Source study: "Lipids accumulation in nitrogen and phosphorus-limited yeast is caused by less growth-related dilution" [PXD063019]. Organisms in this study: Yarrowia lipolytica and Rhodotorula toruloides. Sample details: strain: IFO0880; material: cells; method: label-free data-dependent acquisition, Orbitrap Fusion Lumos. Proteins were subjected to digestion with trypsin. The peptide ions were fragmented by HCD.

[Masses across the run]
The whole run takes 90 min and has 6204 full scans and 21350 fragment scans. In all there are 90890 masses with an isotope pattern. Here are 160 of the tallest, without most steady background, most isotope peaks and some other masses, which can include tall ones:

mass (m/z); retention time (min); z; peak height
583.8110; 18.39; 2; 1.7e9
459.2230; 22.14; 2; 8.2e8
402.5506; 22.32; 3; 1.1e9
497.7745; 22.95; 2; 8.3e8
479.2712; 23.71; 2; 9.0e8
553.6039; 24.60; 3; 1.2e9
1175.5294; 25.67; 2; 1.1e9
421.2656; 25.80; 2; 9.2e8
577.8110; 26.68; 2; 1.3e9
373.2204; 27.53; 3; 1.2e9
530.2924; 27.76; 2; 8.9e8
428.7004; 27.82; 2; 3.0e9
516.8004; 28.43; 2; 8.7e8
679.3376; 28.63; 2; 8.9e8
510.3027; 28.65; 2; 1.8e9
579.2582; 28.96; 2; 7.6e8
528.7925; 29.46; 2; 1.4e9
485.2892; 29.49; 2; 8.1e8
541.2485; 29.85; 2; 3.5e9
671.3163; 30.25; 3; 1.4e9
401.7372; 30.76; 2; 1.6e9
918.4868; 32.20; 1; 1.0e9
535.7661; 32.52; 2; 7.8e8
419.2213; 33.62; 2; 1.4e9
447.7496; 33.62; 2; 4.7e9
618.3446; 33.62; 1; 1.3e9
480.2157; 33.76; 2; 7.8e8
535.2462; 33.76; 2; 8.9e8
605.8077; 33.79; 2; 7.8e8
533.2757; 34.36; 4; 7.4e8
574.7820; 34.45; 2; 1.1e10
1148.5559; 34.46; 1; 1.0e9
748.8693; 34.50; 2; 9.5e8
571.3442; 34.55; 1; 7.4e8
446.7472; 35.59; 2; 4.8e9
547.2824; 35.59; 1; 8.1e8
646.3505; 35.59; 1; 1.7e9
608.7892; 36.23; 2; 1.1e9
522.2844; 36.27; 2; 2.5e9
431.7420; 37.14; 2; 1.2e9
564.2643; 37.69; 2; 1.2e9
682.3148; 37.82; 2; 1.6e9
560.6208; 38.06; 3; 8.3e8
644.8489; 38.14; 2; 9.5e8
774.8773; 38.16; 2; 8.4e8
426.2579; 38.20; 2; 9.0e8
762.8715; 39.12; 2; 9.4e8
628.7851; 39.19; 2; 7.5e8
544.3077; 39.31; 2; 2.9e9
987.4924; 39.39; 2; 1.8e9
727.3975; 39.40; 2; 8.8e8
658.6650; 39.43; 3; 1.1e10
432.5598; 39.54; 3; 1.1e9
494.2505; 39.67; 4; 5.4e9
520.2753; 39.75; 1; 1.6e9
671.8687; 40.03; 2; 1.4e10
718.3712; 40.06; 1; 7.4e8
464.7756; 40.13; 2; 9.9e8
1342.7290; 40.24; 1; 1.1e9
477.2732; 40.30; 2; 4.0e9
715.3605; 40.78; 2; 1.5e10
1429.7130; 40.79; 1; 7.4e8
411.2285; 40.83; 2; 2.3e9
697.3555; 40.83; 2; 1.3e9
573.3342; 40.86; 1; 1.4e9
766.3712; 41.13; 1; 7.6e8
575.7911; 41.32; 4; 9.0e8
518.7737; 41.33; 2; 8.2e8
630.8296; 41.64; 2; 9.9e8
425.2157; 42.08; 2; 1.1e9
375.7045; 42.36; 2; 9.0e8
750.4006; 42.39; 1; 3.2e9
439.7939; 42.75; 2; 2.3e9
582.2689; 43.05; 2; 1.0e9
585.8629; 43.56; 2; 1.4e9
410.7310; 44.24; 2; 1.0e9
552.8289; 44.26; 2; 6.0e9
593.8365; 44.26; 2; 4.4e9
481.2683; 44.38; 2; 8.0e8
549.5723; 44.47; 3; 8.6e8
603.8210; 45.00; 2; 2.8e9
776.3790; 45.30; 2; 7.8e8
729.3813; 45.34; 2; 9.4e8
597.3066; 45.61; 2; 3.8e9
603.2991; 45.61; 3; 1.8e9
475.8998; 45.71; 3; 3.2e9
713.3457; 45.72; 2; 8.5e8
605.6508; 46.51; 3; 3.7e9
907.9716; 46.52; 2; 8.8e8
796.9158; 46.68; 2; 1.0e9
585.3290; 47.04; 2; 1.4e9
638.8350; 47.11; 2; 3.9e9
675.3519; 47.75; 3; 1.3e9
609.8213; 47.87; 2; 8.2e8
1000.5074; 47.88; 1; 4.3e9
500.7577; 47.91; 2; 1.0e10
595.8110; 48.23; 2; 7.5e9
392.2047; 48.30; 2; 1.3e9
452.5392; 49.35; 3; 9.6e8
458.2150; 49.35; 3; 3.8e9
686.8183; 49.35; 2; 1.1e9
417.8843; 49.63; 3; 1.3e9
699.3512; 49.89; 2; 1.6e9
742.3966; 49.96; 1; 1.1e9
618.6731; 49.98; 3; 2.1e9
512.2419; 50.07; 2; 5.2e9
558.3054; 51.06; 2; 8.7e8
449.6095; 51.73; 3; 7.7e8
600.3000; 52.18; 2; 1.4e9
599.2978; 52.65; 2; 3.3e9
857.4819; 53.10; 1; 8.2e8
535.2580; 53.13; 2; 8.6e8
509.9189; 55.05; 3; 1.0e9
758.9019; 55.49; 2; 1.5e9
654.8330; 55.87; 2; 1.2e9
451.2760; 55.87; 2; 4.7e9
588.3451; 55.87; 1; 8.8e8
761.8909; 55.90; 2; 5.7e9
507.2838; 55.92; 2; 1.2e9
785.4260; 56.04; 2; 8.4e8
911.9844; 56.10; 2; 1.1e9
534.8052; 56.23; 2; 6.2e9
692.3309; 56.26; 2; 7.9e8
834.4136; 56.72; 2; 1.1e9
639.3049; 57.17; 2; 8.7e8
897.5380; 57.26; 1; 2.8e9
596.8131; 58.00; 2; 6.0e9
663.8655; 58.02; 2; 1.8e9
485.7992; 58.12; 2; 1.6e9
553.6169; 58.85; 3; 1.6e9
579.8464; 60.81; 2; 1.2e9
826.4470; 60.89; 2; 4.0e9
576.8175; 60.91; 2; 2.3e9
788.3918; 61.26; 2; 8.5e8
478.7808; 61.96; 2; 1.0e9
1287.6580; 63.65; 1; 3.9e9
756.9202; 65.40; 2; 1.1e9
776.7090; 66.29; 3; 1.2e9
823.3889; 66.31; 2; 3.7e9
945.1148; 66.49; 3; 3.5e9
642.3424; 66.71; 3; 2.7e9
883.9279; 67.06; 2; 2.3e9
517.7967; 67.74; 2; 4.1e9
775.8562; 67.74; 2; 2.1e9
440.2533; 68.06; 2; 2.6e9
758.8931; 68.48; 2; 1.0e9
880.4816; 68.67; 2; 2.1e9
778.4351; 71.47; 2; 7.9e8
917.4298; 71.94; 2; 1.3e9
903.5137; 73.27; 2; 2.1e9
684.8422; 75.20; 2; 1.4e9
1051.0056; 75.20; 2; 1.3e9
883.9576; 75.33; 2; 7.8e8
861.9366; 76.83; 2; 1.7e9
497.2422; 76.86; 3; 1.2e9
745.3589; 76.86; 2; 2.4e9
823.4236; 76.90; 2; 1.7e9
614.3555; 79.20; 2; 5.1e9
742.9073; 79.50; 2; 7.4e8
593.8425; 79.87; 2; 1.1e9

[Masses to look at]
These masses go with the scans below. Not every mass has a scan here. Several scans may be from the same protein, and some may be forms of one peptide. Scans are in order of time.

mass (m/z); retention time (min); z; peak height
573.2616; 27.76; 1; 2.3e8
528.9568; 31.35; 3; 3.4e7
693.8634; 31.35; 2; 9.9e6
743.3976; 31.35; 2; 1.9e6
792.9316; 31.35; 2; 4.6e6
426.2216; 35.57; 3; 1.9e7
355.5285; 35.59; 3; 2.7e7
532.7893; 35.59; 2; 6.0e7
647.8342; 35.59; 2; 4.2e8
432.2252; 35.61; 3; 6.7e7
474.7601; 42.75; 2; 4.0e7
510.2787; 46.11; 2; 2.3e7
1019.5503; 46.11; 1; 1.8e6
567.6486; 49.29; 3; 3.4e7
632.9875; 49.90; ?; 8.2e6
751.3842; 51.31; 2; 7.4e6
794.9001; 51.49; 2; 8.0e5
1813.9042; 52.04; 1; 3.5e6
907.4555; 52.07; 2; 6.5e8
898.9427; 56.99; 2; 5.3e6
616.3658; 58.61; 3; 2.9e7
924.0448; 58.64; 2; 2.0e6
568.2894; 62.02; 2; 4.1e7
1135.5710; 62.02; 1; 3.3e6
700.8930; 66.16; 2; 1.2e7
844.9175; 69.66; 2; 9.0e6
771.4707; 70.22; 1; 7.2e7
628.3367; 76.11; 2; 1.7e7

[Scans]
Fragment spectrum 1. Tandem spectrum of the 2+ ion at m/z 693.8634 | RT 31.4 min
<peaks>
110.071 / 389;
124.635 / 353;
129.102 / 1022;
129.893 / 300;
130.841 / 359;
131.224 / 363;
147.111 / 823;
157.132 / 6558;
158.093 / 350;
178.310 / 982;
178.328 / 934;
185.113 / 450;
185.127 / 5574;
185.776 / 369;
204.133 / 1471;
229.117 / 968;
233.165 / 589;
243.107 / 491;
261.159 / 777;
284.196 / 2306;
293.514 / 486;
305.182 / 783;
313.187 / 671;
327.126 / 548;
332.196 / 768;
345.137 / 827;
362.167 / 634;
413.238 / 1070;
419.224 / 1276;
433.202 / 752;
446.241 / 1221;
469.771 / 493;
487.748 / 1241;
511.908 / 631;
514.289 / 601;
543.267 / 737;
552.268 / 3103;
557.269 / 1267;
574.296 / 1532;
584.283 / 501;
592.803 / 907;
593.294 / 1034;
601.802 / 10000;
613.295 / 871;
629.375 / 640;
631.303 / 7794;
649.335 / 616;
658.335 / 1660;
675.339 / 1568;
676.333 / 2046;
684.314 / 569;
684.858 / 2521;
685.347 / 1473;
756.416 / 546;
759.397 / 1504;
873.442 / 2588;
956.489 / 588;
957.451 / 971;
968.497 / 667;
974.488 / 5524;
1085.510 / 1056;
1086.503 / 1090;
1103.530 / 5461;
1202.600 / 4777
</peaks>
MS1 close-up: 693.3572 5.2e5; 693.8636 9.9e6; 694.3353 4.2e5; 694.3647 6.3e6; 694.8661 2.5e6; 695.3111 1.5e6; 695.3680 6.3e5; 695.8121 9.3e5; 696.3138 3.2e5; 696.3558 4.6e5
Leading candidate: AIVETNKPDNTGK (prob. 99%)
What each peak is: 129.102 y1-18 | 147.111 y1 | 157.132 a2 | 185.127 b2 | 204.133 y2 | 229.117 int VE | 284.196 b3 | 305.182 y3 | 345.137 int ETN | 413.238 b4 | 419.224 y4 | 487.748 y9^2 | 514.289 b5 | 543.267 y10-18^2 | 552.268 y10^2 | 592.803 y11-18^2 | 593.294 y11-17^2 | 601.802 y11^2 | 613.295 y6-18 | 631.303 y6 | 649.335 y12-18^2 | 658.335 y12^2 | 684.858 precursor-18^2 | 685.347 precursor-17^2 | 756.416 b7 | 759.397 y7 | 873.442 y8 | 956.489 y9-18 | 957.451 y9-17 | 968.497 b9 | 974.488 y9 | 1085.510 y10-18 | 1086.503 y10-17 | 1103.530 y10 | 1202.600 y11

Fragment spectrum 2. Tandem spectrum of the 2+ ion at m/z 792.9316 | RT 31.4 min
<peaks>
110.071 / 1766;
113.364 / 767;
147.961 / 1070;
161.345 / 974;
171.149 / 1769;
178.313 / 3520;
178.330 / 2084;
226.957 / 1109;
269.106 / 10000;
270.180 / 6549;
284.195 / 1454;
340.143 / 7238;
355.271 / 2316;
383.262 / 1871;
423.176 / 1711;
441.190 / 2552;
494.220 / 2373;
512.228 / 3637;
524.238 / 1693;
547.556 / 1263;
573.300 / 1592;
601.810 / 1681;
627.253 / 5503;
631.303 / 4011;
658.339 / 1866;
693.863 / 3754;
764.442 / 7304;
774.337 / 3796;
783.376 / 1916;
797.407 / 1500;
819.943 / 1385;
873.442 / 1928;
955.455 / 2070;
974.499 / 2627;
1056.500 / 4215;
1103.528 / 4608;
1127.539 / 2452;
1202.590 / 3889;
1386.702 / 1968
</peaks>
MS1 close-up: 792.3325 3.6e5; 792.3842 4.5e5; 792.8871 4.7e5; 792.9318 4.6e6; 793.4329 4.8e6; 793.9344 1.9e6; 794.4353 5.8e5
Against scan 1, this peptide measures about 198.14 Da heavier. The two peak together, so the shorter may have broken off the longer in the ion source. Shared peaks include that scan's y6, y8, y9, y10, y11, y11^2 and y12^2. Moved by the same mass: that scan's b2 to 383.262 (b4 here).
Leading candidate: VVAIVETNKPDNTGK (prob. 99%)
What each peak is: 171.149 a2 | 270.180 b3 | 284.195 int VAI | 355.271 a4 | 383.262 b4 | 601.810 y11^2 | 631.303 y6 | 658.339 y12^2 | 693.863 y13^2 | 873.442 y8 | 974.499 y9 | 1103.528 y10 | 1202.590 y11 | 1386.702 y13
Probable co-eluting peptide: EVDLATSASHPETAR/2 at m/z 792.38, with 573.300 y5 | 955.455 y9 | 1056.500 y10 | 1127.539 y11

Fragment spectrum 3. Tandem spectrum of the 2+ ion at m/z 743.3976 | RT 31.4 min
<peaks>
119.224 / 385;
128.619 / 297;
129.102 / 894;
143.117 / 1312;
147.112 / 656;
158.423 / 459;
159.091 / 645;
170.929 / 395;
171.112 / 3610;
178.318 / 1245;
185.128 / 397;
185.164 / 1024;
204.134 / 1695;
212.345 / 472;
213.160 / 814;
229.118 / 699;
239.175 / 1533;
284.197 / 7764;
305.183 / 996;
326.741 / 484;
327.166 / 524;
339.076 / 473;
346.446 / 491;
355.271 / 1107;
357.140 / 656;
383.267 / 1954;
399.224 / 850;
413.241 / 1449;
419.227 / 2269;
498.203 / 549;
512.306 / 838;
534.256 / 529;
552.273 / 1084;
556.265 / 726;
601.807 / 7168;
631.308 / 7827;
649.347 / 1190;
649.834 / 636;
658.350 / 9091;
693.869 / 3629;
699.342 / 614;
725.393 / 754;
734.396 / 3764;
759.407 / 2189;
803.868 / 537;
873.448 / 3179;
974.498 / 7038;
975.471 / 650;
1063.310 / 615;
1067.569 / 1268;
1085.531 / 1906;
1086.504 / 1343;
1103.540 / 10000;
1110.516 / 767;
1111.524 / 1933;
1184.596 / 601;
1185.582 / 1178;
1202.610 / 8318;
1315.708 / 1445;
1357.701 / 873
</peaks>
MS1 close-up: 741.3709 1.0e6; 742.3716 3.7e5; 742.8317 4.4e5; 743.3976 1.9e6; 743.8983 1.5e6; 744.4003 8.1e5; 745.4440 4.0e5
Against scan 2, this peptide measures about 99.07 Da lighter. The two peak together, so the shorter may have broken off the longer in the ion source. Shared peaks include scan 2's y6, y8, y9, y10, y11, y11^2, y12^2 and y13^2. Shifted by that mass: scan 2's b3 to 171.112 (b2 here), b4 to 284.197 (b3 here).
Leading candidate: VAIVETNKPDNTGK (prob. 99%)
What each peak is: 129.102 y1-18 | 143.117 a2 | 147.112 y1 | 171.112 b2 | 185.128 int AI | 185.164 int IV-28 | 204.134 y2 | 213.160 int IV | 229.118 int VE | 284.197 b3 | 305.183 y3 | 355.271 a4 | 383.267 b4 | 413.241 int AIVE | 419.227 y4 | 512.306 b5 | 534.256 y5 | 552.273 y10^2 | 601.807 y11^2 | 631.308 y6 | 649.347 y12-18^2 | 649.834 y12-17^2 | 658.350 y12^2 | 693.869 y13^2 | 734.396 precursor-18^2 | 759.407 y7 | 873.448 y8 | 974.498 y9 | 1067.569 b10 | 1085.531 y10-18 | 1086.504 y10-17 | 1103.540 y10 | 1184.596 y11-18 | 1185.582 y11-17 | 1202.610 y11 | 1315.708 y12

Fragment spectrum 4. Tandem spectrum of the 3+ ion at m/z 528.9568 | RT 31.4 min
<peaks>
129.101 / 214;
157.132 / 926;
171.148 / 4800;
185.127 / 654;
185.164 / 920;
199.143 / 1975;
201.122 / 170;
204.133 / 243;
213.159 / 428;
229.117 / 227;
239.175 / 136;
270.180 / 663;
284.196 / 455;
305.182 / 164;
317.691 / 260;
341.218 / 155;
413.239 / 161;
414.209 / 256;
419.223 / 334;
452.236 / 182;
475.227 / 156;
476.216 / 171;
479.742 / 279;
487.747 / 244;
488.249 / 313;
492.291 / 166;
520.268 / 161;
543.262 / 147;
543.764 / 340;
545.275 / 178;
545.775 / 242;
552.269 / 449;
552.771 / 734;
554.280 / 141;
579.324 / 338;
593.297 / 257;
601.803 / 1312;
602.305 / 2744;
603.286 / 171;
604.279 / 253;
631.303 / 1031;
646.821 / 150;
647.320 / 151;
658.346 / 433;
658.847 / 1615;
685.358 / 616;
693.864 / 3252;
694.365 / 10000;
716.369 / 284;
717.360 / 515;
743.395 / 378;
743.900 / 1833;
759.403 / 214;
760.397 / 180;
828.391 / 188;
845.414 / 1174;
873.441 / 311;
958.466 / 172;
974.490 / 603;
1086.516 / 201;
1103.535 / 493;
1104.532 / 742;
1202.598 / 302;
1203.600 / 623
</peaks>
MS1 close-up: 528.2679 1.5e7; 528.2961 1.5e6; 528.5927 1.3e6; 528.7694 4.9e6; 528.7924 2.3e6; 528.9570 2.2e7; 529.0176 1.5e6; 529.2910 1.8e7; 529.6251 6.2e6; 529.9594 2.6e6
Same neutral mass as scan 2, in a different charge state and at about the same time. The peaks in common include that scan's y6, y8, y9, y10, y11, y11^2, y12^2 and y13^2.
Leading candidate: VVAIVETNKPDNTGK (prob. 99%)
What each peak is: 129.101 y1-18 | 171.148 a2 | 199.143 b2 | 204.133 y2 | 270.180 b3 | 284.196 int VAI | 305.182 y3 | 413.239 int AIVE | 419.223 y4 | 487.747 y9^2 | 543.262 y10-18^2 | 552.269 y10^2 | 601.803 y11^2 | 631.303 y6 | 658.346 y12^2 | 693.864 y13^2 | 743.395 y14^2 | 759.403 y7 | 873.441 y8 | 974.490 y9 | 1103.535 y10 | 1202.598 y11

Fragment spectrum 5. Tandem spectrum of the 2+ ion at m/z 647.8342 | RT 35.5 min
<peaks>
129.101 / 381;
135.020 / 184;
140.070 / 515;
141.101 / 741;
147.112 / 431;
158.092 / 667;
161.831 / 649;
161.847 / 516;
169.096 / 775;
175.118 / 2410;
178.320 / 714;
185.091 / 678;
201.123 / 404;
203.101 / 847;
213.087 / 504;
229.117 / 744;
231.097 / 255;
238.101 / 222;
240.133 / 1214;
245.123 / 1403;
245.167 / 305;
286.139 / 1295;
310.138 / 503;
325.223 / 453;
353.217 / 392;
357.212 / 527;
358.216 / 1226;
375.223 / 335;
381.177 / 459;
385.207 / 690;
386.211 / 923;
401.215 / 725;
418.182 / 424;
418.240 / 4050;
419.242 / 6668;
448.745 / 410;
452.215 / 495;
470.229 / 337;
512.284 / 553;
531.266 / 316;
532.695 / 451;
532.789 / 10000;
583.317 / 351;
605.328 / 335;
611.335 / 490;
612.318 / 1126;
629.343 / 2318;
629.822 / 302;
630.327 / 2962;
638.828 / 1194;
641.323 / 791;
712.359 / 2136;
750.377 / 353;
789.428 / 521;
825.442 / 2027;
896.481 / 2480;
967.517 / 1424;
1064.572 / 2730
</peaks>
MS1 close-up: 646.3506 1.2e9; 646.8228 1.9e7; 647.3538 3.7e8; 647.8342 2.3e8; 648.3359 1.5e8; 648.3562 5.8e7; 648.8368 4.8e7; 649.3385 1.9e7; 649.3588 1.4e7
Leading candidate: ETPAALAEHVEK (prob. 99%)
What each peak is: 129.101 y1-18 | 141.101 int PA-28 | 147.112 y1 | 169.096 int PA | 201.123 int VE-28 | 203.101 a2 | 213.087 b2-18 | 229.117 int VE | 231.097 b2 | 240.133 int PAA | 310.138 b3-18 | 353.217 int PAAL | 357.212 y3-18 | 375.223 y3 | 381.177 b4-18 | 385.207 int ALAE | 448.745 y8^2 | 452.215 b5-18 | 470.229 b5 | 512.284 y4 | 532.789 y10^2 | 638.828 precursor-18^2 | 641.323 y5 | 712.359 y6 | 825.442 y7 | 896.481 y8 | 967.517 y9 | 1064.572 y10

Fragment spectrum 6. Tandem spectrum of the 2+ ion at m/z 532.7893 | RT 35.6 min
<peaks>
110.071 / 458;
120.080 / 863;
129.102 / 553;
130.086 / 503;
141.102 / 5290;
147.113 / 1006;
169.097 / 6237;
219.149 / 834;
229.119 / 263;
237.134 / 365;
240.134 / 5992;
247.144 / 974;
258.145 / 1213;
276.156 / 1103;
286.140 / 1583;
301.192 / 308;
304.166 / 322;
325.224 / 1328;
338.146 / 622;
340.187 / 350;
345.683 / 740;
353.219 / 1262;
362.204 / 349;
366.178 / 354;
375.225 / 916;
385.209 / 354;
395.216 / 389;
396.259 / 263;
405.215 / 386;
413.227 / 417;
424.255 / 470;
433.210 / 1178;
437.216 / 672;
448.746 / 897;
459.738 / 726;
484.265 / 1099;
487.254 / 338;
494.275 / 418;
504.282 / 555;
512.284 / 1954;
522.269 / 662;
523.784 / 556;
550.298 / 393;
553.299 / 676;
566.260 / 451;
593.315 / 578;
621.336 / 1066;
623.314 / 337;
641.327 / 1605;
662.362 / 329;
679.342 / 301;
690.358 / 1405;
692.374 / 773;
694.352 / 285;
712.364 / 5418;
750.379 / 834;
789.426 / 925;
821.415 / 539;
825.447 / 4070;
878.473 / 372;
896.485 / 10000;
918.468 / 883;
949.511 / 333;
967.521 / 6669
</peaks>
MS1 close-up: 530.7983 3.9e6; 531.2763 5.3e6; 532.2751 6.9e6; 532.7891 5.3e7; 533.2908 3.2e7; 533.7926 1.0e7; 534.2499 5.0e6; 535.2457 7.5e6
Compared with scan 5, this peptide measures about 230.09 Da lighter. The two peak together, so the shorter may have broken off the longer in the ion source. Shared peaks include that scan's y3, y4, y5, y6, y7, y8, y8^2 and y9. Moved by the same mass: that scan's b5 to 240.134 (b3 here).
Leading candidate: PAALAEHVEK (prob. 99%)
What each peak is: 110.071 Imm-H | 129.102 y1-18 | 130.086 y1-17 | 141.102 a2 | 147.113 y1 | 169.097 b2 | 229.119 int VE | 237.134 int HV | 240.134 b3 | 258.145 y2-18 | 276.156 y2 | 325.224 a4 | 338.146 int AEH | 345.683 b7^2 | 353.219 b4 | 366.178 int EHV | 375.225 y3 | 385.209 int ALAE | 395.216 b8^2 | 396.259 a5 | 413.227 y7^2 | 424.255 b5 | 437.216 int AEHV | 448.746 y8^2 | 459.738 b9^2 | 484.265 y9^2 | 494.275 y4-18 | 512.284 y4 | 523.784 precursor-18^2 | 553.299 b6 | 623.314 y5-18 | 641.327 y5 | 662.362 a7 | 690.358 b7 | 694.352 y6-18 | 712.364 y6 | 789.426 b8 | 825.447 y7 | 878.473 y8-18 | 896.485 y8 | 918.468 b9 | 949.511 y9-18 | 967.521 y9

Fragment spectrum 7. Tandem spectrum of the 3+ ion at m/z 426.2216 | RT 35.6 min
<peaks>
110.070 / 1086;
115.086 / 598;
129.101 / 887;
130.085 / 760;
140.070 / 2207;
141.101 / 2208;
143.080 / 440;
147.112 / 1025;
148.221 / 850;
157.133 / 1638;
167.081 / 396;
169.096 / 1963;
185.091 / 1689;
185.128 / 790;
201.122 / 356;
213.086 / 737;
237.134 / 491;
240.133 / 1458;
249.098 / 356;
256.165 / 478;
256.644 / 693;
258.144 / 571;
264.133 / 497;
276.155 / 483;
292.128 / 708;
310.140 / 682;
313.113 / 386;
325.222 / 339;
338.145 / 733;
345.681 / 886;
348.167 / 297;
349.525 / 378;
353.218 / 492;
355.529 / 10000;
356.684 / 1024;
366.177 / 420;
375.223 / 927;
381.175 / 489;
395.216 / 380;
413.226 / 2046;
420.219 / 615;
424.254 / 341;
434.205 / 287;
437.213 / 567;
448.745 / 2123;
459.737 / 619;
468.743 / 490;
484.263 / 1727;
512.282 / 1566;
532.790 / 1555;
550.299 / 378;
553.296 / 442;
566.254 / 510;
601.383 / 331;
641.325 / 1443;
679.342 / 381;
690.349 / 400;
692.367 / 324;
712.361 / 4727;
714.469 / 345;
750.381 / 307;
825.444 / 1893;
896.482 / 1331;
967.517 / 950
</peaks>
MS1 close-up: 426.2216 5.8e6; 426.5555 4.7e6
Compared with scan 5, the neutral mass is about 18.01 Da lighter. The peaks in common include that scan's y4, y5, y6, y7, y8, y8^2, y9 and y10^2. Shifted by that mass: scan 5's b2 to 213.086.
Leading candidate: [Glu->pyro-Glu]-ETPAALAEHVEK (prob. 75%)
What each peak is: 110.070 Imm-H | 115.086 int AA-28 | 129.101 y1-18 | 130.085 y1-17 | 141.101 int PA-28 | 143.080 int AA | 147.112 y1 | 157.133 int AL-28 | 169.096 int PA | 185.091 a2 | 185.128 int AL | 213.086 b2 | 237.134 int HV | 240.133 int PAA | 256.165 int AAL | 256.644 y4^2 | 258.144 y2-18 | 276.155 y2 | 292.128 b3-18 | 310.140 b3 | 338.145 int AEH | 348.167 y6-17^2 | 353.218 int PAAL | 355.529 y10^3 | 356.684 y6^2 | 366.177 int EHV | 375.223 y3 | 381.175 b4 | 413.226 y7^2 | 420.219 precursor-18^3 | 424.254 int PAALA | 434.205 b5-18 | 437.213 int AEHV | 448.745 y8^2 | 484.263 y9^2 | 512.282 y4 | 532.790 y10^2 | 553.296 int PAALAE | 641.325 y5 | 712.361 y6 | 825.444 y7 | 896.482 y8 | 967.517 y9

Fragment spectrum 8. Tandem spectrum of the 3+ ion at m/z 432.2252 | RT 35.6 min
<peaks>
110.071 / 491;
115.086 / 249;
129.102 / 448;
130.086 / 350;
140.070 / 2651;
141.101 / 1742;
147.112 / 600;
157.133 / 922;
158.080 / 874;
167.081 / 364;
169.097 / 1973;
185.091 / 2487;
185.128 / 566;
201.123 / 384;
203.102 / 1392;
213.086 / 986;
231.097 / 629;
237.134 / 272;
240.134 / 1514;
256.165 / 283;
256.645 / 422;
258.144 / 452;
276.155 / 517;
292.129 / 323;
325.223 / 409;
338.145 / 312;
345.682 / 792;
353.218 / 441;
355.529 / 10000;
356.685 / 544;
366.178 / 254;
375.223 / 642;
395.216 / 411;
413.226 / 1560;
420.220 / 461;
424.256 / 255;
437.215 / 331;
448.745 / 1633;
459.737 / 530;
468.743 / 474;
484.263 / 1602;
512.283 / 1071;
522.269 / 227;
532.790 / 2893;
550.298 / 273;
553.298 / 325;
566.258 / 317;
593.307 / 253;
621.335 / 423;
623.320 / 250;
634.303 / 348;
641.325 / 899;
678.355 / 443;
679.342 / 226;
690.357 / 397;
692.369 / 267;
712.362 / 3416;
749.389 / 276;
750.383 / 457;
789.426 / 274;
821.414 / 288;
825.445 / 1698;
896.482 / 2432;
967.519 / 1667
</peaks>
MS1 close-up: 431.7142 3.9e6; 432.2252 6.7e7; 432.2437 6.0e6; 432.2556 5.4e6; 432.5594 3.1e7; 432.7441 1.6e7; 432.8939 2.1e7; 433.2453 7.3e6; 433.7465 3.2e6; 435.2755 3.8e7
Same neutral mass as scan 5, in a different charge state and at about the same time. Shared peaks include that scan's y4, y5, y6, y7, y8, y8^2, y9 and y10^2.
Leading candidate: ETPAALAEHVEK (prob. 99%)
What each peak is: 110.071 Imm-H | 129.102 y1-18 | 130.086 y1-17 | 141.101 int PA-28 | 147.112 y1 | 157.133 int AL-28 | 169.097 int PA | 185.128 int AL | 203.102 a2 | 213.086 b2-18 | 231.097 b2 | 237.134 int HV | 240.134 int PAA | 256.165 int AAL | 256.645 y4^2 | 258.144 y2-18 | 276.155 y2 | 338.145 int AEH | 353.218 int PAAL | 355.529 y10^3 | 356.685 y6^2 | 366.178 int EHV | 375.223 y3 | 413.226 y7^2 | 424.256 int PAALA | 437.215 int AEHV | 448.745 y8^2 | 484.263 y9^2 | 512.283 y4 | 532.790 y10^2 | 553.298 int PAALAE | 623.320 y5-18 | 641.325 y5 | 712.362 y6 | 825.445 y7 | 896.482 y8 | 967.519 y9

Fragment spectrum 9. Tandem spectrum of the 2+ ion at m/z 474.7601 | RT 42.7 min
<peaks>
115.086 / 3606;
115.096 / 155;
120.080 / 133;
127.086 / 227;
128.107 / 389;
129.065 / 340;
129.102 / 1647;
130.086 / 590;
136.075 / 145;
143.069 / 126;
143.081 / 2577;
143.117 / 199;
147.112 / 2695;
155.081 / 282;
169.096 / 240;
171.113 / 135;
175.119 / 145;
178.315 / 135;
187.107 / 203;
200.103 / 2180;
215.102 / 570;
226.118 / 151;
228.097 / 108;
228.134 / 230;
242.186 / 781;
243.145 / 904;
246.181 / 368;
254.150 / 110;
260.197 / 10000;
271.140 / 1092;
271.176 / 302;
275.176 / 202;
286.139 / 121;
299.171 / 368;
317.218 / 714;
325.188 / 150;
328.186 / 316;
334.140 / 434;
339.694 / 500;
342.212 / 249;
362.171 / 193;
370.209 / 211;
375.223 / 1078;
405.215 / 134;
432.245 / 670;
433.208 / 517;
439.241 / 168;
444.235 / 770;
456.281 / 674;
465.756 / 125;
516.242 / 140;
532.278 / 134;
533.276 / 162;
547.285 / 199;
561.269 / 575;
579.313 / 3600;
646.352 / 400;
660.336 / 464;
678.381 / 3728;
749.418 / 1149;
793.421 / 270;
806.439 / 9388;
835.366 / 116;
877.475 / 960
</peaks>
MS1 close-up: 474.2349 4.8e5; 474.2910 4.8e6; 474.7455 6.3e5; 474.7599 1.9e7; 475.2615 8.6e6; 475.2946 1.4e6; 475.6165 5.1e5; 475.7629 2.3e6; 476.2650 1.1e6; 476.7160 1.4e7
Leading candidate: AAGAVFDAVK (prob. 99%)
What each peak is: 115.086 a2 | 120.080 Imm-F | 129.065 int AG | 129.102 y1-18 | 130.086 y1-17 | 143.081 b2 | 143.117 int AV-28 | 147.112 y1 | 171.113 int AV | 200.103 b3 | 228.134 int GAV | 243.145 a4 | 246.181 y2 | 271.140 b4 | 286.139 int DAV | 299.171 int AGAV | 317.218 y3 | 334.140 int FDA | 339.694 y6^2 | 342.212 a5 | 362.171 int VFD | 370.209 b5 | 432.245 y4 | 433.208 int AVFD | 439.241 y9^2 | 465.756 precursor-18^2 | 579.313 y5 | 678.381 y6 | 749.418 y7 | 806.439 y8 | 877.475 y9

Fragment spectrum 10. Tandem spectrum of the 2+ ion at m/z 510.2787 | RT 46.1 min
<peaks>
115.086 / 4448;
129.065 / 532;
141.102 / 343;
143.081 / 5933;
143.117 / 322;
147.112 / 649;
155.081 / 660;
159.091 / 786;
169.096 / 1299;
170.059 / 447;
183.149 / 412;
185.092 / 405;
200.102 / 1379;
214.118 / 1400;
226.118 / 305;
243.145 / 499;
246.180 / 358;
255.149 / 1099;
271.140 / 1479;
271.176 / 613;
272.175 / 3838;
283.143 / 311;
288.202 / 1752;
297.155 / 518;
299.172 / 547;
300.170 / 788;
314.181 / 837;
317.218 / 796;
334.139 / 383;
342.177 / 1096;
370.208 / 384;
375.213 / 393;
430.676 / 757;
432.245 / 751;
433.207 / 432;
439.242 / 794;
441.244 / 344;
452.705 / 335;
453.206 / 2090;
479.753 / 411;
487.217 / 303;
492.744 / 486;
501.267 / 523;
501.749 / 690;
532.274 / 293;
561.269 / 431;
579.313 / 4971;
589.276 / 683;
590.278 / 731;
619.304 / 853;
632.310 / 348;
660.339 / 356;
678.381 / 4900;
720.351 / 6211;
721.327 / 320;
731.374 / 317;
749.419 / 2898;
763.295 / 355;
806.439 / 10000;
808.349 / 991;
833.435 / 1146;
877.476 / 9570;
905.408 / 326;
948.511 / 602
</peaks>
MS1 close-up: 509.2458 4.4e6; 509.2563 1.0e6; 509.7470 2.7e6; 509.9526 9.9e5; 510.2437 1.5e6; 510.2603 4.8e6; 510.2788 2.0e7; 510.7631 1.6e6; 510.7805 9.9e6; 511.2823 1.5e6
Against scan 9, the neutral mass is about 71.04 Da heavier. The peaks in common include scan 9's y3, y4, y5, y6, y7, y8, y9 and y9^2. Moved by the same mass, divided by the ion's charge: scan 9's b3 to 271.140 (b4 here), b4 to 342.177 (b5 here), b5 to 441.244 (b6 here), y6^2 to 375.213 (y7^2 here).
Leading candidate: AAAGAVFDAVK (prob. 99%)
What each peak is: 115.086 a2 | 129.065 int AG | 143.081 b2 | 147.112 y1 | 200.102 int AAG | 214.118 b3 | 243.145 a4 | 246.180 y2 | 271.140 b4 | 299.172 int AGAV | 314.181 a5 | 317.218 y3 | 334.139 int FDA | 342.177 b5 | 375.213 y7^2 | 432.245 y4 | 433.207 int AVFD | 439.242 y9^2 | 441.244 b6 | 579.313 y5 | 678.381 y6 | 749.419 y7 | 806.439 y8 | 877.476 y9 | 948.511 y10

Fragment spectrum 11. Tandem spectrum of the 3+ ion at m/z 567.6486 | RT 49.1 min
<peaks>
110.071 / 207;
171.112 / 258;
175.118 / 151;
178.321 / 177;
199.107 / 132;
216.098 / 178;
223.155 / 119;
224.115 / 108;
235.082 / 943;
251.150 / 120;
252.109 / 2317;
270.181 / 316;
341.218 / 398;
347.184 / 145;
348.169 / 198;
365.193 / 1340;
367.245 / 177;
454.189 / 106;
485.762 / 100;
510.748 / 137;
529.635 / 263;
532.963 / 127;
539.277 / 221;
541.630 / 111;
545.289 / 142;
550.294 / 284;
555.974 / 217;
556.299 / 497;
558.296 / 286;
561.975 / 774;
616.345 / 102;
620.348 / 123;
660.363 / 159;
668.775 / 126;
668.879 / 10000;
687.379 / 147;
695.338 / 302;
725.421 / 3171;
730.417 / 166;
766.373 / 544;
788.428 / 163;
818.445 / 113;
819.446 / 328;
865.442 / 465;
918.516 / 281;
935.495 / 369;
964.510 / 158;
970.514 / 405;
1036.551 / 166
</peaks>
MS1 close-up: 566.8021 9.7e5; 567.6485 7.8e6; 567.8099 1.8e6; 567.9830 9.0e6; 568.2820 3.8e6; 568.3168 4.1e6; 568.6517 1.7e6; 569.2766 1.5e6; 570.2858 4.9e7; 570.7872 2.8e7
Leading candidate: NHIPLRPPSAASWVR (prob. 90%)
What each peak is: 110.071 Imm-H | 175.118 y1 | 223.155 int HI-28 | 224.115 a2 | 235.082 b2-17 | 251.150 int HI | 252.109 b2 | 347.184 b3-18 | 348.169 b3-17 | 365.193 b3 | 367.245 int PLR | 485.762 y9^2 | 529.635 y14^3 | 558.296 b5-17 | 561.975 precursor-17^3 | 620.348 y11^2 | 660.363 y12-17^2 | 668.879 y12^2 | 725.421 y13^2 | 970.514 y9

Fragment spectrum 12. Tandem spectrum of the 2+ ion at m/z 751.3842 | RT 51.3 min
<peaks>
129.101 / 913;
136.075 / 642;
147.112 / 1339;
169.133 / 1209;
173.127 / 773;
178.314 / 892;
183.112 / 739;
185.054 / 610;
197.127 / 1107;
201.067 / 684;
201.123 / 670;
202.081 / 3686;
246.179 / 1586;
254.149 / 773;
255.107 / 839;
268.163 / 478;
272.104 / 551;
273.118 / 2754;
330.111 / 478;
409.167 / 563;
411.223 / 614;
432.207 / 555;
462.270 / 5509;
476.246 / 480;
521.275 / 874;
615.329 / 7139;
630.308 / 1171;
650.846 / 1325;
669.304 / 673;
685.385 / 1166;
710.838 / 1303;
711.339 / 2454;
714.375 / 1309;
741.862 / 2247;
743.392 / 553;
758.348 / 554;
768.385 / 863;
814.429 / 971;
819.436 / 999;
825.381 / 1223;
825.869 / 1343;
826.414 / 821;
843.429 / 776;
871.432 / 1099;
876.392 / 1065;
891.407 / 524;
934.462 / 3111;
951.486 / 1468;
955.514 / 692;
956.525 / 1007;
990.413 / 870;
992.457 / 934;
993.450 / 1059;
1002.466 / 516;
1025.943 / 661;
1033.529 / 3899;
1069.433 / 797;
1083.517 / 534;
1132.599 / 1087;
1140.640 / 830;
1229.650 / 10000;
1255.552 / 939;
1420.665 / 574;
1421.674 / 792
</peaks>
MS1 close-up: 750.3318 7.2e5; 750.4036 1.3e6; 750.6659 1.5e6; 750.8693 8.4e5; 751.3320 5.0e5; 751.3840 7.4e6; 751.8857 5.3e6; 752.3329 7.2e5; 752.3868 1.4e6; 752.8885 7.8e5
Leading candidate: NSAPVVDSNGVPAFK (prob. 99%)
What each peak is: 129.101 y1-18 | 147.112 y1 | 169.133 int PV-28 | 185.054 b2-17 | 197.127 int PV | 202.081 b2 | 254.149 int GVP | 255.107 b3-18 | 268.163 int APV | 273.118 b3 | 411.223 int PVVD | 462.270 y4 | 615.329 y12^2 | 650.846 y13^2 | 819.436 y8 | 934.462 y9 | 1033.529 y10 | 1132.599 y11 | 1229.650 y12

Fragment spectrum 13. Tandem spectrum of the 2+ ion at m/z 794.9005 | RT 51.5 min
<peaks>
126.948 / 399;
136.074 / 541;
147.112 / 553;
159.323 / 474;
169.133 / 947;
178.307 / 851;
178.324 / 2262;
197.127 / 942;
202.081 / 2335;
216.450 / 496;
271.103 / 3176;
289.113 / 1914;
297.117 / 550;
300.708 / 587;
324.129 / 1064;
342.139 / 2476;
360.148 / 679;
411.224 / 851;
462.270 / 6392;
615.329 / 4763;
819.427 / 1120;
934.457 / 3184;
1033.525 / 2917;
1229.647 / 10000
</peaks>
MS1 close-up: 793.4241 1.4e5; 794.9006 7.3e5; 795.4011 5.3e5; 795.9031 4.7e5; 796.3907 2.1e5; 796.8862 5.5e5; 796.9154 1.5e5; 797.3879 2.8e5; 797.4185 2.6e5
Relative to scan 12, the neutral mass is about 87.03 Da heavier. Recurring here: scan 12's y1, y4, y8, y9, y10, y12 and y12^2. Shifted by that mass: that scan's b2 to 289.113 (b3 here), b3 to 360.148 (b4 here).
Leading candidate: SNSAPVVDSNGVPAFK (prob. 99%)
What each peak is: 147.112 y1 | 169.133 int PV-28 | 197.127 int PV | 202.081 b2 | 271.103 b3-18 | 289.113 b3 | 342.139 b4-18 | 360.148 b4 | 411.224 int PVVD | 462.270 y4 | 615.329 y12^2 | 819.427 y8 | 934.457 y9 | 1033.525 y10 | 1229.647 y12

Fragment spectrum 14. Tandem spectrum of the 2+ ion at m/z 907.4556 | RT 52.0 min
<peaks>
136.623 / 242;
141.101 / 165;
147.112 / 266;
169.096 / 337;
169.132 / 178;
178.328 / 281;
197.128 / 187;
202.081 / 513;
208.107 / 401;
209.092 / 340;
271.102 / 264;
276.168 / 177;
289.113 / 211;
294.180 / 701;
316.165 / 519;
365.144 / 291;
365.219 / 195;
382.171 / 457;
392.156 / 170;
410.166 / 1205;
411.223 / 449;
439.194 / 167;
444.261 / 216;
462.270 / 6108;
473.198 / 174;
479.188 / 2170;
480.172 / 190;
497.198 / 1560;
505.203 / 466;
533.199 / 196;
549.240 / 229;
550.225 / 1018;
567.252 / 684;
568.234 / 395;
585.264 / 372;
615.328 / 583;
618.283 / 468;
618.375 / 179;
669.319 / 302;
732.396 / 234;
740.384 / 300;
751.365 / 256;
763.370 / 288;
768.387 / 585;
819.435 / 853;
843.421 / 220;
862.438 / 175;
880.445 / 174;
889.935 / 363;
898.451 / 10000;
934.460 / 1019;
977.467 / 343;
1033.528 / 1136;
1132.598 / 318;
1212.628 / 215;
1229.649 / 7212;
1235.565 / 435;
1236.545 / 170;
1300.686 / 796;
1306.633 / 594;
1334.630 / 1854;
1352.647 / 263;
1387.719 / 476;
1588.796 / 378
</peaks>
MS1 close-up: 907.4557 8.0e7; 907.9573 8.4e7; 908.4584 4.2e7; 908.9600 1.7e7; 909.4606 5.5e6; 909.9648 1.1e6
Compared with scan 13, the neutral mass is about 225.11 Da heavier. The peaks in common include scan 13's y1, y4, y8, y9, y10, y12 and y12^2. Moved by the same mass: that scan's b4 to 585.264 (b6 here).
Leading candidate: QPSNSAPVVDSNGVPAFK (prob. 99%)
What each peak is: 141.101 int AP-28 | 147.112 y1 | 169.096 int AP | 169.132 int PV-28 | 197.128 int PV | 202.081 int SN | 208.107 b2-18 | 209.092 b2-17 | 271.102 int SNS-18 | 276.168 y2-18 | 289.113 int SNS | 294.180 y2 | 316.165 int PAF | 365.219 y3 | 410.166 b4-17 | 411.223 int PVVD | 444.261 y4-18 | 462.270 y4 | 497.198 b5-17 | 567.252 b6-18 | 568.234 b6-17 | 585.264 b6 | 615.328 y12^2 | 732.396 y7 | 763.370 b8-18 | 819.435 y8 | 843.421 y17^2 | 862.438 b9-18 | 880.445 b9 | 898.451 precursor-18^2 | 934.460 y9 | 977.467 b10-18 | 1033.528 y10 | 1132.598 y11 | 1212.628 y12-17 | 1229.649 y12 | 1235.565 b13-18 | 1236.545 b13-17 | 1300.686 y13 | 1334.630 b14-18 | 1352.647 b14 | 1387.719 y14 | 1588.796 y16

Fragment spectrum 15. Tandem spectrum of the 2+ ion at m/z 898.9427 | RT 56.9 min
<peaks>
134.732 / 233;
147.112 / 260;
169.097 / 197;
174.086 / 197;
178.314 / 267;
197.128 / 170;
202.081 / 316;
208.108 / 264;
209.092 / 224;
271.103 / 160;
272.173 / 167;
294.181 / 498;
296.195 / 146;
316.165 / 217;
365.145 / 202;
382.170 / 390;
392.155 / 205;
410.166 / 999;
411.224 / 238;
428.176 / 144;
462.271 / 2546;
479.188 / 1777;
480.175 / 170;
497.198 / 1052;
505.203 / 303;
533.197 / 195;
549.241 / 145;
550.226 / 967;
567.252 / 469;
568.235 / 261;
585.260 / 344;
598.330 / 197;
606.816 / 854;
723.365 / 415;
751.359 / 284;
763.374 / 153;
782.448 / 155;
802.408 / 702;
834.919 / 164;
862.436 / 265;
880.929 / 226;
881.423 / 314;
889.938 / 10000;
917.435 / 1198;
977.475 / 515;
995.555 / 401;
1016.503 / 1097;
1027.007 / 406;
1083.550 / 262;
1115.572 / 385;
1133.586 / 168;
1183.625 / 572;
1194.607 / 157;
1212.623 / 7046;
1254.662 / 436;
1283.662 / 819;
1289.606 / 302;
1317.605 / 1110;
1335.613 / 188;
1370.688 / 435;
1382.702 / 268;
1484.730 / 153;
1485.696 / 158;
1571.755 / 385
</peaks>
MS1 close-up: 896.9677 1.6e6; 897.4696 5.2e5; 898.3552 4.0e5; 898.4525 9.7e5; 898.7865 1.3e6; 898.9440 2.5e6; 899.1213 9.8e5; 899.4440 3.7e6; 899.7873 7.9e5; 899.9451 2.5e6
Compared with scan 14, the neutral mass is about 17.03 Da lighter. The peaks in common include that scan's y1, y2 and y4. Moved by the same mass: that scan's b6 to 568.235, b14 to 1335.613.
Leading candidate: [Gln->pyro-Glu]-QPSNSAPVVDSNGVPAFK (prob. 90%)
What each peak is: 147.112 y1 | 169.097 int AP | 174.086 int SN-28 | 197.128 int PV | 202.081 int SN | 209.092 b2 | 294.181 y2 | 296.195 int PVV | 316.165 int PAF | 382.170 a4 | 392.155 b4-18 | 410.166 b4 | 411.224 int PVVD | 462.271 y4 | 479.188 b5-18 | 480.175 b5-17 | 497.198 b5 | 550.226 b6-18 | 568.235 b6 | 606.816 y12-17^2 | 802.408 y8-17 | 834.919 y17-17^2 | 889.938 precursor-18^2 | 917.435 y9-17 | 1016.503 y10-17 | 1115.572 y11-17 | 1212.623 y12-17 | 1283.662 y13-17 | 1317.605 b14-18 | 1335.613 b14 | 1370.688 y14-17 | 1484.730 y15-17 | 1485.696 b16-18 | 1571.755 y16-17

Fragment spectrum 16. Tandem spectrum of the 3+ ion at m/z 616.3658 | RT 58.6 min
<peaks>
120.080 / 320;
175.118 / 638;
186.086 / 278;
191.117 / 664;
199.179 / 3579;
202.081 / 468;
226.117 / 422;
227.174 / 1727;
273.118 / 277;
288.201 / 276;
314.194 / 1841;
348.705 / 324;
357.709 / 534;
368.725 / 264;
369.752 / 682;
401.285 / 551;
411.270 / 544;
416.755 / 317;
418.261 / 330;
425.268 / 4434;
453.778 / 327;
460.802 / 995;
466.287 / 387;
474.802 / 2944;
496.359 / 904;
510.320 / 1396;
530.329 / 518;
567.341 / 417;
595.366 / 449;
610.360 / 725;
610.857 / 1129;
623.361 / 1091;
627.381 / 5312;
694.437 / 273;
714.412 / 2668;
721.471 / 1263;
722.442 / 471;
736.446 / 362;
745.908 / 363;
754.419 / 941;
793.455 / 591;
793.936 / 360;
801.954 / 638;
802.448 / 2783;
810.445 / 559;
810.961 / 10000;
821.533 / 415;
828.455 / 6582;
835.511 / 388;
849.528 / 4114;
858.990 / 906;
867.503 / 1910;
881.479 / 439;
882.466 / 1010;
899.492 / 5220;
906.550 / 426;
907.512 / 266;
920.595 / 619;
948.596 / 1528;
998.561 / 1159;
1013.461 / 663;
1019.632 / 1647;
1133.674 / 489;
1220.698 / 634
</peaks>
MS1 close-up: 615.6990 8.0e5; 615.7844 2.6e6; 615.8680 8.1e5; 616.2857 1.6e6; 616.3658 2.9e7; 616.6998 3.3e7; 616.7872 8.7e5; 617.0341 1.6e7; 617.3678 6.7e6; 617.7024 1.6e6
Leading candidate: LLLRPQQVANSPEIIR (prob. 99%)
What each peak is: 175.118 y1 | 186.086 int AN | 199.179 a2 | 202.081 int NS | 226.117 int PQ | 227.174 b2 | 273.118 int ANS | 288.201 y2 | 314.194 y5^2 | 348.705 y6-18^2 | 357.709 y6^2 | 401.285 y3 | 416.755 b7-17^2 | 425.268 b7^2 | 466.287 b8-17^2 | 474.802 b8^2 | 496.359 b4 | 510.320 b9^2 | 530.329 y4 | 567.341 b10^2 | 610.360 precursor-18^3 | 610.857 b11^2 | 627.381 y5 | 714.412 y6 | 721.471 b6 | 745.908 y13-17^2 | 754.419 y13^2 | 801.954 y14-18^2 | 802.448 y14-17^2 | 810.445 y7-18 | 810.961 y14^2 | 821.533 a7 | 828.455 y7 | 849.528 b7 | 858.990 y15-17^2 | 867.503 y15^2 | 881.479 y8-18 | 882.466 y8-17 | 899.492 y8 | 920.595 a8 | 948.596 b8 | 998.561 y9 | 1019.632 b9 | 1133.674 b10 | 1220.698 b11

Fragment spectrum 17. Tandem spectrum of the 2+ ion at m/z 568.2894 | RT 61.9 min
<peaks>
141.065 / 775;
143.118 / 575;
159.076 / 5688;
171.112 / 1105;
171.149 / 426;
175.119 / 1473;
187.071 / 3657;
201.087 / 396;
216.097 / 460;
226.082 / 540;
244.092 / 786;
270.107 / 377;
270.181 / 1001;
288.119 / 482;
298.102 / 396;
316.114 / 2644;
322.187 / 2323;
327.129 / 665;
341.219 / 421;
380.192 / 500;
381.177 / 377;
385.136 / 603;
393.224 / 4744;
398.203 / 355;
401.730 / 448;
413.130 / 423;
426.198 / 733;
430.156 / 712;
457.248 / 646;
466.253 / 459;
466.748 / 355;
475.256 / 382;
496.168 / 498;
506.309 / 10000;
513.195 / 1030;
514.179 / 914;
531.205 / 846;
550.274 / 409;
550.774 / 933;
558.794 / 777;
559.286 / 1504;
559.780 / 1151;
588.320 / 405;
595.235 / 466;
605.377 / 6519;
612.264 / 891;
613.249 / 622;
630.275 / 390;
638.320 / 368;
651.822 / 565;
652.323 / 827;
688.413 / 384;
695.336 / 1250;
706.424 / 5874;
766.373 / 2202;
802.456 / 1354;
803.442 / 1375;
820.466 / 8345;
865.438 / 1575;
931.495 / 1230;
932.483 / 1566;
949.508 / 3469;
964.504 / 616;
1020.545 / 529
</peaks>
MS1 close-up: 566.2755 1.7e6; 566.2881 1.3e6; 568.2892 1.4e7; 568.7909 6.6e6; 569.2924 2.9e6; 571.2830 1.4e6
Leading candidate: N[Deamidated]AENTVLAFR (prob. 99%)
What each peak is: 159.076 a2 | 175.119 y1 | 187.071 b2 | 201.087 int AE | 216.097 int NT | 226.082 int EN-18 | 244.092 int EN | 288.119 a3 | 298.102 b3-18 | 316.114 b3 | 322.187 y2 | 393.224 y3 | 401.730 y7-18^2 | 413.130 b4-17 | 430.156 b4 | 466.253 y8-18^2 | 466.748 y8-17^2 | 475.256 y8^2 | 506.309 y4 | 513.195 b5-18 | 514.179 b5-17 | 531.205 b5 | 559.286 precursor-18^2 | 559.780 precursor-17^2 | 605.377 y5 | 612.264 b6-18 | 613.249 b6-17 | 630.275 b6 | 688.413 y6-18 | 706.424 y6 | 802.456 y7-18 | 803.442 y7-17 | 820.466 y7 | 931.495 y8-18 | 932.483 y8-17 | 949.508 y8 | 1020.545 y9

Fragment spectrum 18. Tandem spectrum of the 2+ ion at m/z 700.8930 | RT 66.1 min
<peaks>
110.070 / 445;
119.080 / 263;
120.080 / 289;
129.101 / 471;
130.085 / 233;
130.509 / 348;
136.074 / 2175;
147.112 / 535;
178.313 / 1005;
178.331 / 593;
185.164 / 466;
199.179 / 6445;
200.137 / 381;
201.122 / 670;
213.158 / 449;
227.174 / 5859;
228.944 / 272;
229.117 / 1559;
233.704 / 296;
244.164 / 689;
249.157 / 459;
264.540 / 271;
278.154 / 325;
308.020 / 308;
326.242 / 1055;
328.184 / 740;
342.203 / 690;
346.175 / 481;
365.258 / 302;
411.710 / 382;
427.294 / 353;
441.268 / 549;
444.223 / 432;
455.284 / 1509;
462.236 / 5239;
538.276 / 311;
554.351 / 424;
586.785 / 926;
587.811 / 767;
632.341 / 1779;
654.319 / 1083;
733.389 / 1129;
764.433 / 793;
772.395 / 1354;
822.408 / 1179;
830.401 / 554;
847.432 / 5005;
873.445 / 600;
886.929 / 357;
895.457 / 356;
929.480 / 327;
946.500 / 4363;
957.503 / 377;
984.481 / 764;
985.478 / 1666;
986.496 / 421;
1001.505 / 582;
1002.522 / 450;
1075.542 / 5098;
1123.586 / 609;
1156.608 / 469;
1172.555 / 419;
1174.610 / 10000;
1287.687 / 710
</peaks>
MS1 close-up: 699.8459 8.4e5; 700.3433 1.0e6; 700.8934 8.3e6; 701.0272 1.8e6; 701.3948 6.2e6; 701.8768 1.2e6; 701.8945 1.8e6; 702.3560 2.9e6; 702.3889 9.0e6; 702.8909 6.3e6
Leading candidate: IIVEVNTGLPSMK (prob. 99%)
What each peak is: 129.101 y1-18 | 130.085 y1-17 | 147.112 y1 | 185.164 int IV-28 | 199.179 a2 | 201.122 int VE-28 | 213.158 int IV | 227.174 b2 | 229.117 int VE | 278.154 y2 | 326.242 b3 | 328.184 int VEV | 342.203 int IVE | 441.268 int IVEV | 444.223 y4-18 | 455.284 b4 | 462.236 y4 | 538.276 y10^2 | 554.351 b5 | 587.811 y11^2 | 632.341 y6 | 733.389 y7 | 830.401 y8-17 | 847.432 y8 | 929.480 y9-17 | 946.500 y9 | 1075.542 y10 | 1156.608 y11-18 | 1174.610 y11 | 1287.687 y12

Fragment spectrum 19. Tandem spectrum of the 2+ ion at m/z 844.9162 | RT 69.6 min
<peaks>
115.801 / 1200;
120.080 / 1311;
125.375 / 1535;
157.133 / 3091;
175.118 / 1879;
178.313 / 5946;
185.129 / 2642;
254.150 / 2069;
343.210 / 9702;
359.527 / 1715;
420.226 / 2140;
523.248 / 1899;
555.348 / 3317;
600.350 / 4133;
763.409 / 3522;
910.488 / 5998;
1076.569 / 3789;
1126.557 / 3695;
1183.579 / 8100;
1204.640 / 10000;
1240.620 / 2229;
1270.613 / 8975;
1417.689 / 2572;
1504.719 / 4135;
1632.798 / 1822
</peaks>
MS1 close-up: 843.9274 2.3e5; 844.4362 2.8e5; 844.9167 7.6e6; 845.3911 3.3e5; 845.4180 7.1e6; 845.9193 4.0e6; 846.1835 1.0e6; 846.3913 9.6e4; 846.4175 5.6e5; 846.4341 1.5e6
Leading candidate: ALSFSGSEFYSGIPAR (prob. 99%)
What each peak is: 120.080 Imm-F | 157.133 a2 | 175.118 y1 | 185.129 b2 | 254.150 b3-18 | 343.210 y3 | 600.350 y6 | 763.409 y7 | 910.488 y8 | 1126.557 y10 | 1183.579 y11 | 1270.613 y12 | 1417.689 y13 | 1504.719 y14

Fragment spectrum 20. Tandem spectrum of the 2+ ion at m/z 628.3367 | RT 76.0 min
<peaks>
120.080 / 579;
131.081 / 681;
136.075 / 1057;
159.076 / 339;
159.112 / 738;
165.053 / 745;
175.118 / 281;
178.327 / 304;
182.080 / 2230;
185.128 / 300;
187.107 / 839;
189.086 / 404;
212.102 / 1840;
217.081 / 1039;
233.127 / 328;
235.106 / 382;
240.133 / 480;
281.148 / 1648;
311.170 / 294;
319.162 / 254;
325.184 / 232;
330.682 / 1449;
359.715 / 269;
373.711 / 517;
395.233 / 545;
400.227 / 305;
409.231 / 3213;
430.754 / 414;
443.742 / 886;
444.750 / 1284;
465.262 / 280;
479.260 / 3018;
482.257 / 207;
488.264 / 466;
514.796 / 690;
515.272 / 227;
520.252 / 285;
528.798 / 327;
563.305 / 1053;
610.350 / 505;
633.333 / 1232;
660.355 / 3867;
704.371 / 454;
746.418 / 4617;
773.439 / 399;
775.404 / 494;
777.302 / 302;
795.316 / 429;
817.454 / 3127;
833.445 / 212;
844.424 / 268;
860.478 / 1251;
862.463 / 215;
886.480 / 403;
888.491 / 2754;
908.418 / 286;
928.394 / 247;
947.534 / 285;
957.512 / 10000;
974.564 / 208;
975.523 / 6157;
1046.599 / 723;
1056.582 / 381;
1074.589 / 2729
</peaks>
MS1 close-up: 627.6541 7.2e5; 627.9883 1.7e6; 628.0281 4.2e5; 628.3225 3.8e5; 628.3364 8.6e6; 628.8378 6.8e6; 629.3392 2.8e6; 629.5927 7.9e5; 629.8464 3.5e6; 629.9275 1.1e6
Leading candidate: TRFDLLAASVY (prob. 99%)
What each peak is: 120.080 Imm-F | 131.081 int AS-28 | 136.075 Imm-Y | 159.076 int AS | 159.112 int SV-28 | 182.080 y1 | 185.128 int LA | 187.107 int SV | 281.148 y2 | 373.711 b6^2 | 400.227 b7-18^2 | 409.231 b7^2 | 444.750 b8^2 | 479.260 b9-18^2 | 488.264 b9^2 | 520.252 b4 | 528.798 b10-18^2 | 633.333 b5 | 746.418 b6 | 817.454 b7 | 833.445 y8-18 | 888.491 b8 | 947.534 a9 | 957.512 b9-18 | 975.523 b9 | 1046.599 a10 | 1056.582 b10-18 | 1074.589 b10

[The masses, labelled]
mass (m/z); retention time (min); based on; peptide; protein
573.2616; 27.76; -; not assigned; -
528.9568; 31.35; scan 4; VVAIVETNKPDNTGK; Acetyl-CoA hydrolase (A0A2T0A9S8)
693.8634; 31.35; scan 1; AIVETNKPDNTGK; Acetyl-CoA hydrolase (A0A2T0A9S8)
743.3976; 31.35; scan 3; VAIVETNKPDNTGK; Acetyl-CoA hydrolase (A0A2T0A9S8)
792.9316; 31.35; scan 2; VVAIVETNKPDNTGK; Acetyl-CoA hydrolase (A0A2T0A9S8)
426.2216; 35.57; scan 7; [Glu->pyro-Glu]-ETPAALAEHVEK (uncertain); Acetyl-CoA hydrolase (A0A2T0A9S8), if the peptide is right
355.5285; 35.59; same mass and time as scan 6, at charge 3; PAALAEHVEK; Acetyl-CoA hydrolase (A0A2T0A9S8)
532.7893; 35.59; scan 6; PAALAEHVEK; Acetyl-CoA hydrolase (A0A2T0A9S8)
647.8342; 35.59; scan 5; ETPAALAEHVEK; Acetyl-CoA hydrolase (A0A2T0A9S8)
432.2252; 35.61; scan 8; ETPAALAEHVEK; Acetyl-CoA hydrolase (A0A2T0A9S8)
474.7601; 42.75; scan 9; AAGAVFDAVK; Hsp70 protein-domain containing protein (A0A0K3CBG2)
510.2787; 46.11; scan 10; AAAGAVFDAVK; Hsp70 protein-domain containing protein (A0A0K3CBG2)
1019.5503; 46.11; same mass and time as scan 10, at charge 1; AAAGAVFDAVK; Hsp70 protein-domain containing protein (A0A0K3CBG2)
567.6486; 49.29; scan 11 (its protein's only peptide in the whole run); NHIPLRPPSAASWVR; Proteasome subunit beta (A0A511KHY0) (rests on one peptide)
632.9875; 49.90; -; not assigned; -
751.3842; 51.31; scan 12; NSAPVVDSNGVPAFK; Hsp70 protein-domain containing protein (A0A0K3CBG2)
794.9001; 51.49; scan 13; SNSAPVVDSNGVPAFK; Hsp70 protein-domain containing protein (A0A0K3CBG2)
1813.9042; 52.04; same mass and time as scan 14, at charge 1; QPSNSAPVVDSNGVPAFK; Hsp70 protein-domain containing protein (A0A0K3CBG2)
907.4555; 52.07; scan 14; QPSNSAPVVDSNGVPAFK; Hsp70 protein-domain containing protein (A0A0K3CBG2)
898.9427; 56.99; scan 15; [Gln->pyro-Glu]-QPSNSAPVVDSNGVPAFK; Hsp70 protein-domain containing protein (A0A0K3CBG2)
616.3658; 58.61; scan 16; LLLRPQQVANSPEIIR; Acetyl-CoA hydrolase (A0A2T0A9S8)
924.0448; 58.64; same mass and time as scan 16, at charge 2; LLLRPQQVANSPEIIR; Acetyl-CoA hydrolase (A0A2T0A9S8)
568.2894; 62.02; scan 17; N[Deamidated]AENTVLAFR; Hsp70 protein-domain containing protein (A0A0K3CBG2)
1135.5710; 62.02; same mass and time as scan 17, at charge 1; N[Deamidated]AENTVLAFR; Hsp70 protein-domain containing protein (A0A0K3CBG2)
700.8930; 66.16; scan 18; IIVEVNTGLPSMK; Acetyl-CoA hydrolase (A0A2T0A9S8)
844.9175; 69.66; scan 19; ALSFSGSEFYSGIPAR; Hsp70 protein-domain containing protein (A0A0K3CBG2)
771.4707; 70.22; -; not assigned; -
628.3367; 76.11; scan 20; TRFDLLAASVY; Hsp70 protein-domain containing protein (A0A0K3CBG2)

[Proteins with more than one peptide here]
- Scans 1, 2, 3, 4, 5, 6, 8, 16 and 18: 7 peptides of Acetyl-CoA hydrolase (AAT19DRAFT_13797, A0A2T0A9S8). These scans cover residues 58-69, 188-200, 238-252 and 359-374 of its 536 residues. Scan 7 may belong here too.
- Scans 9, 10, 12, 13, 14, 15, 17, 19 and 20: 8 peptides of Hsp70 protein-domain containing protein (FGENESH: predicted gene_3.284, A0A0K3CBG2). These scans cover residues 83-98, 104-113, 128-145, 349-359 and 538-548 of its 627 residues.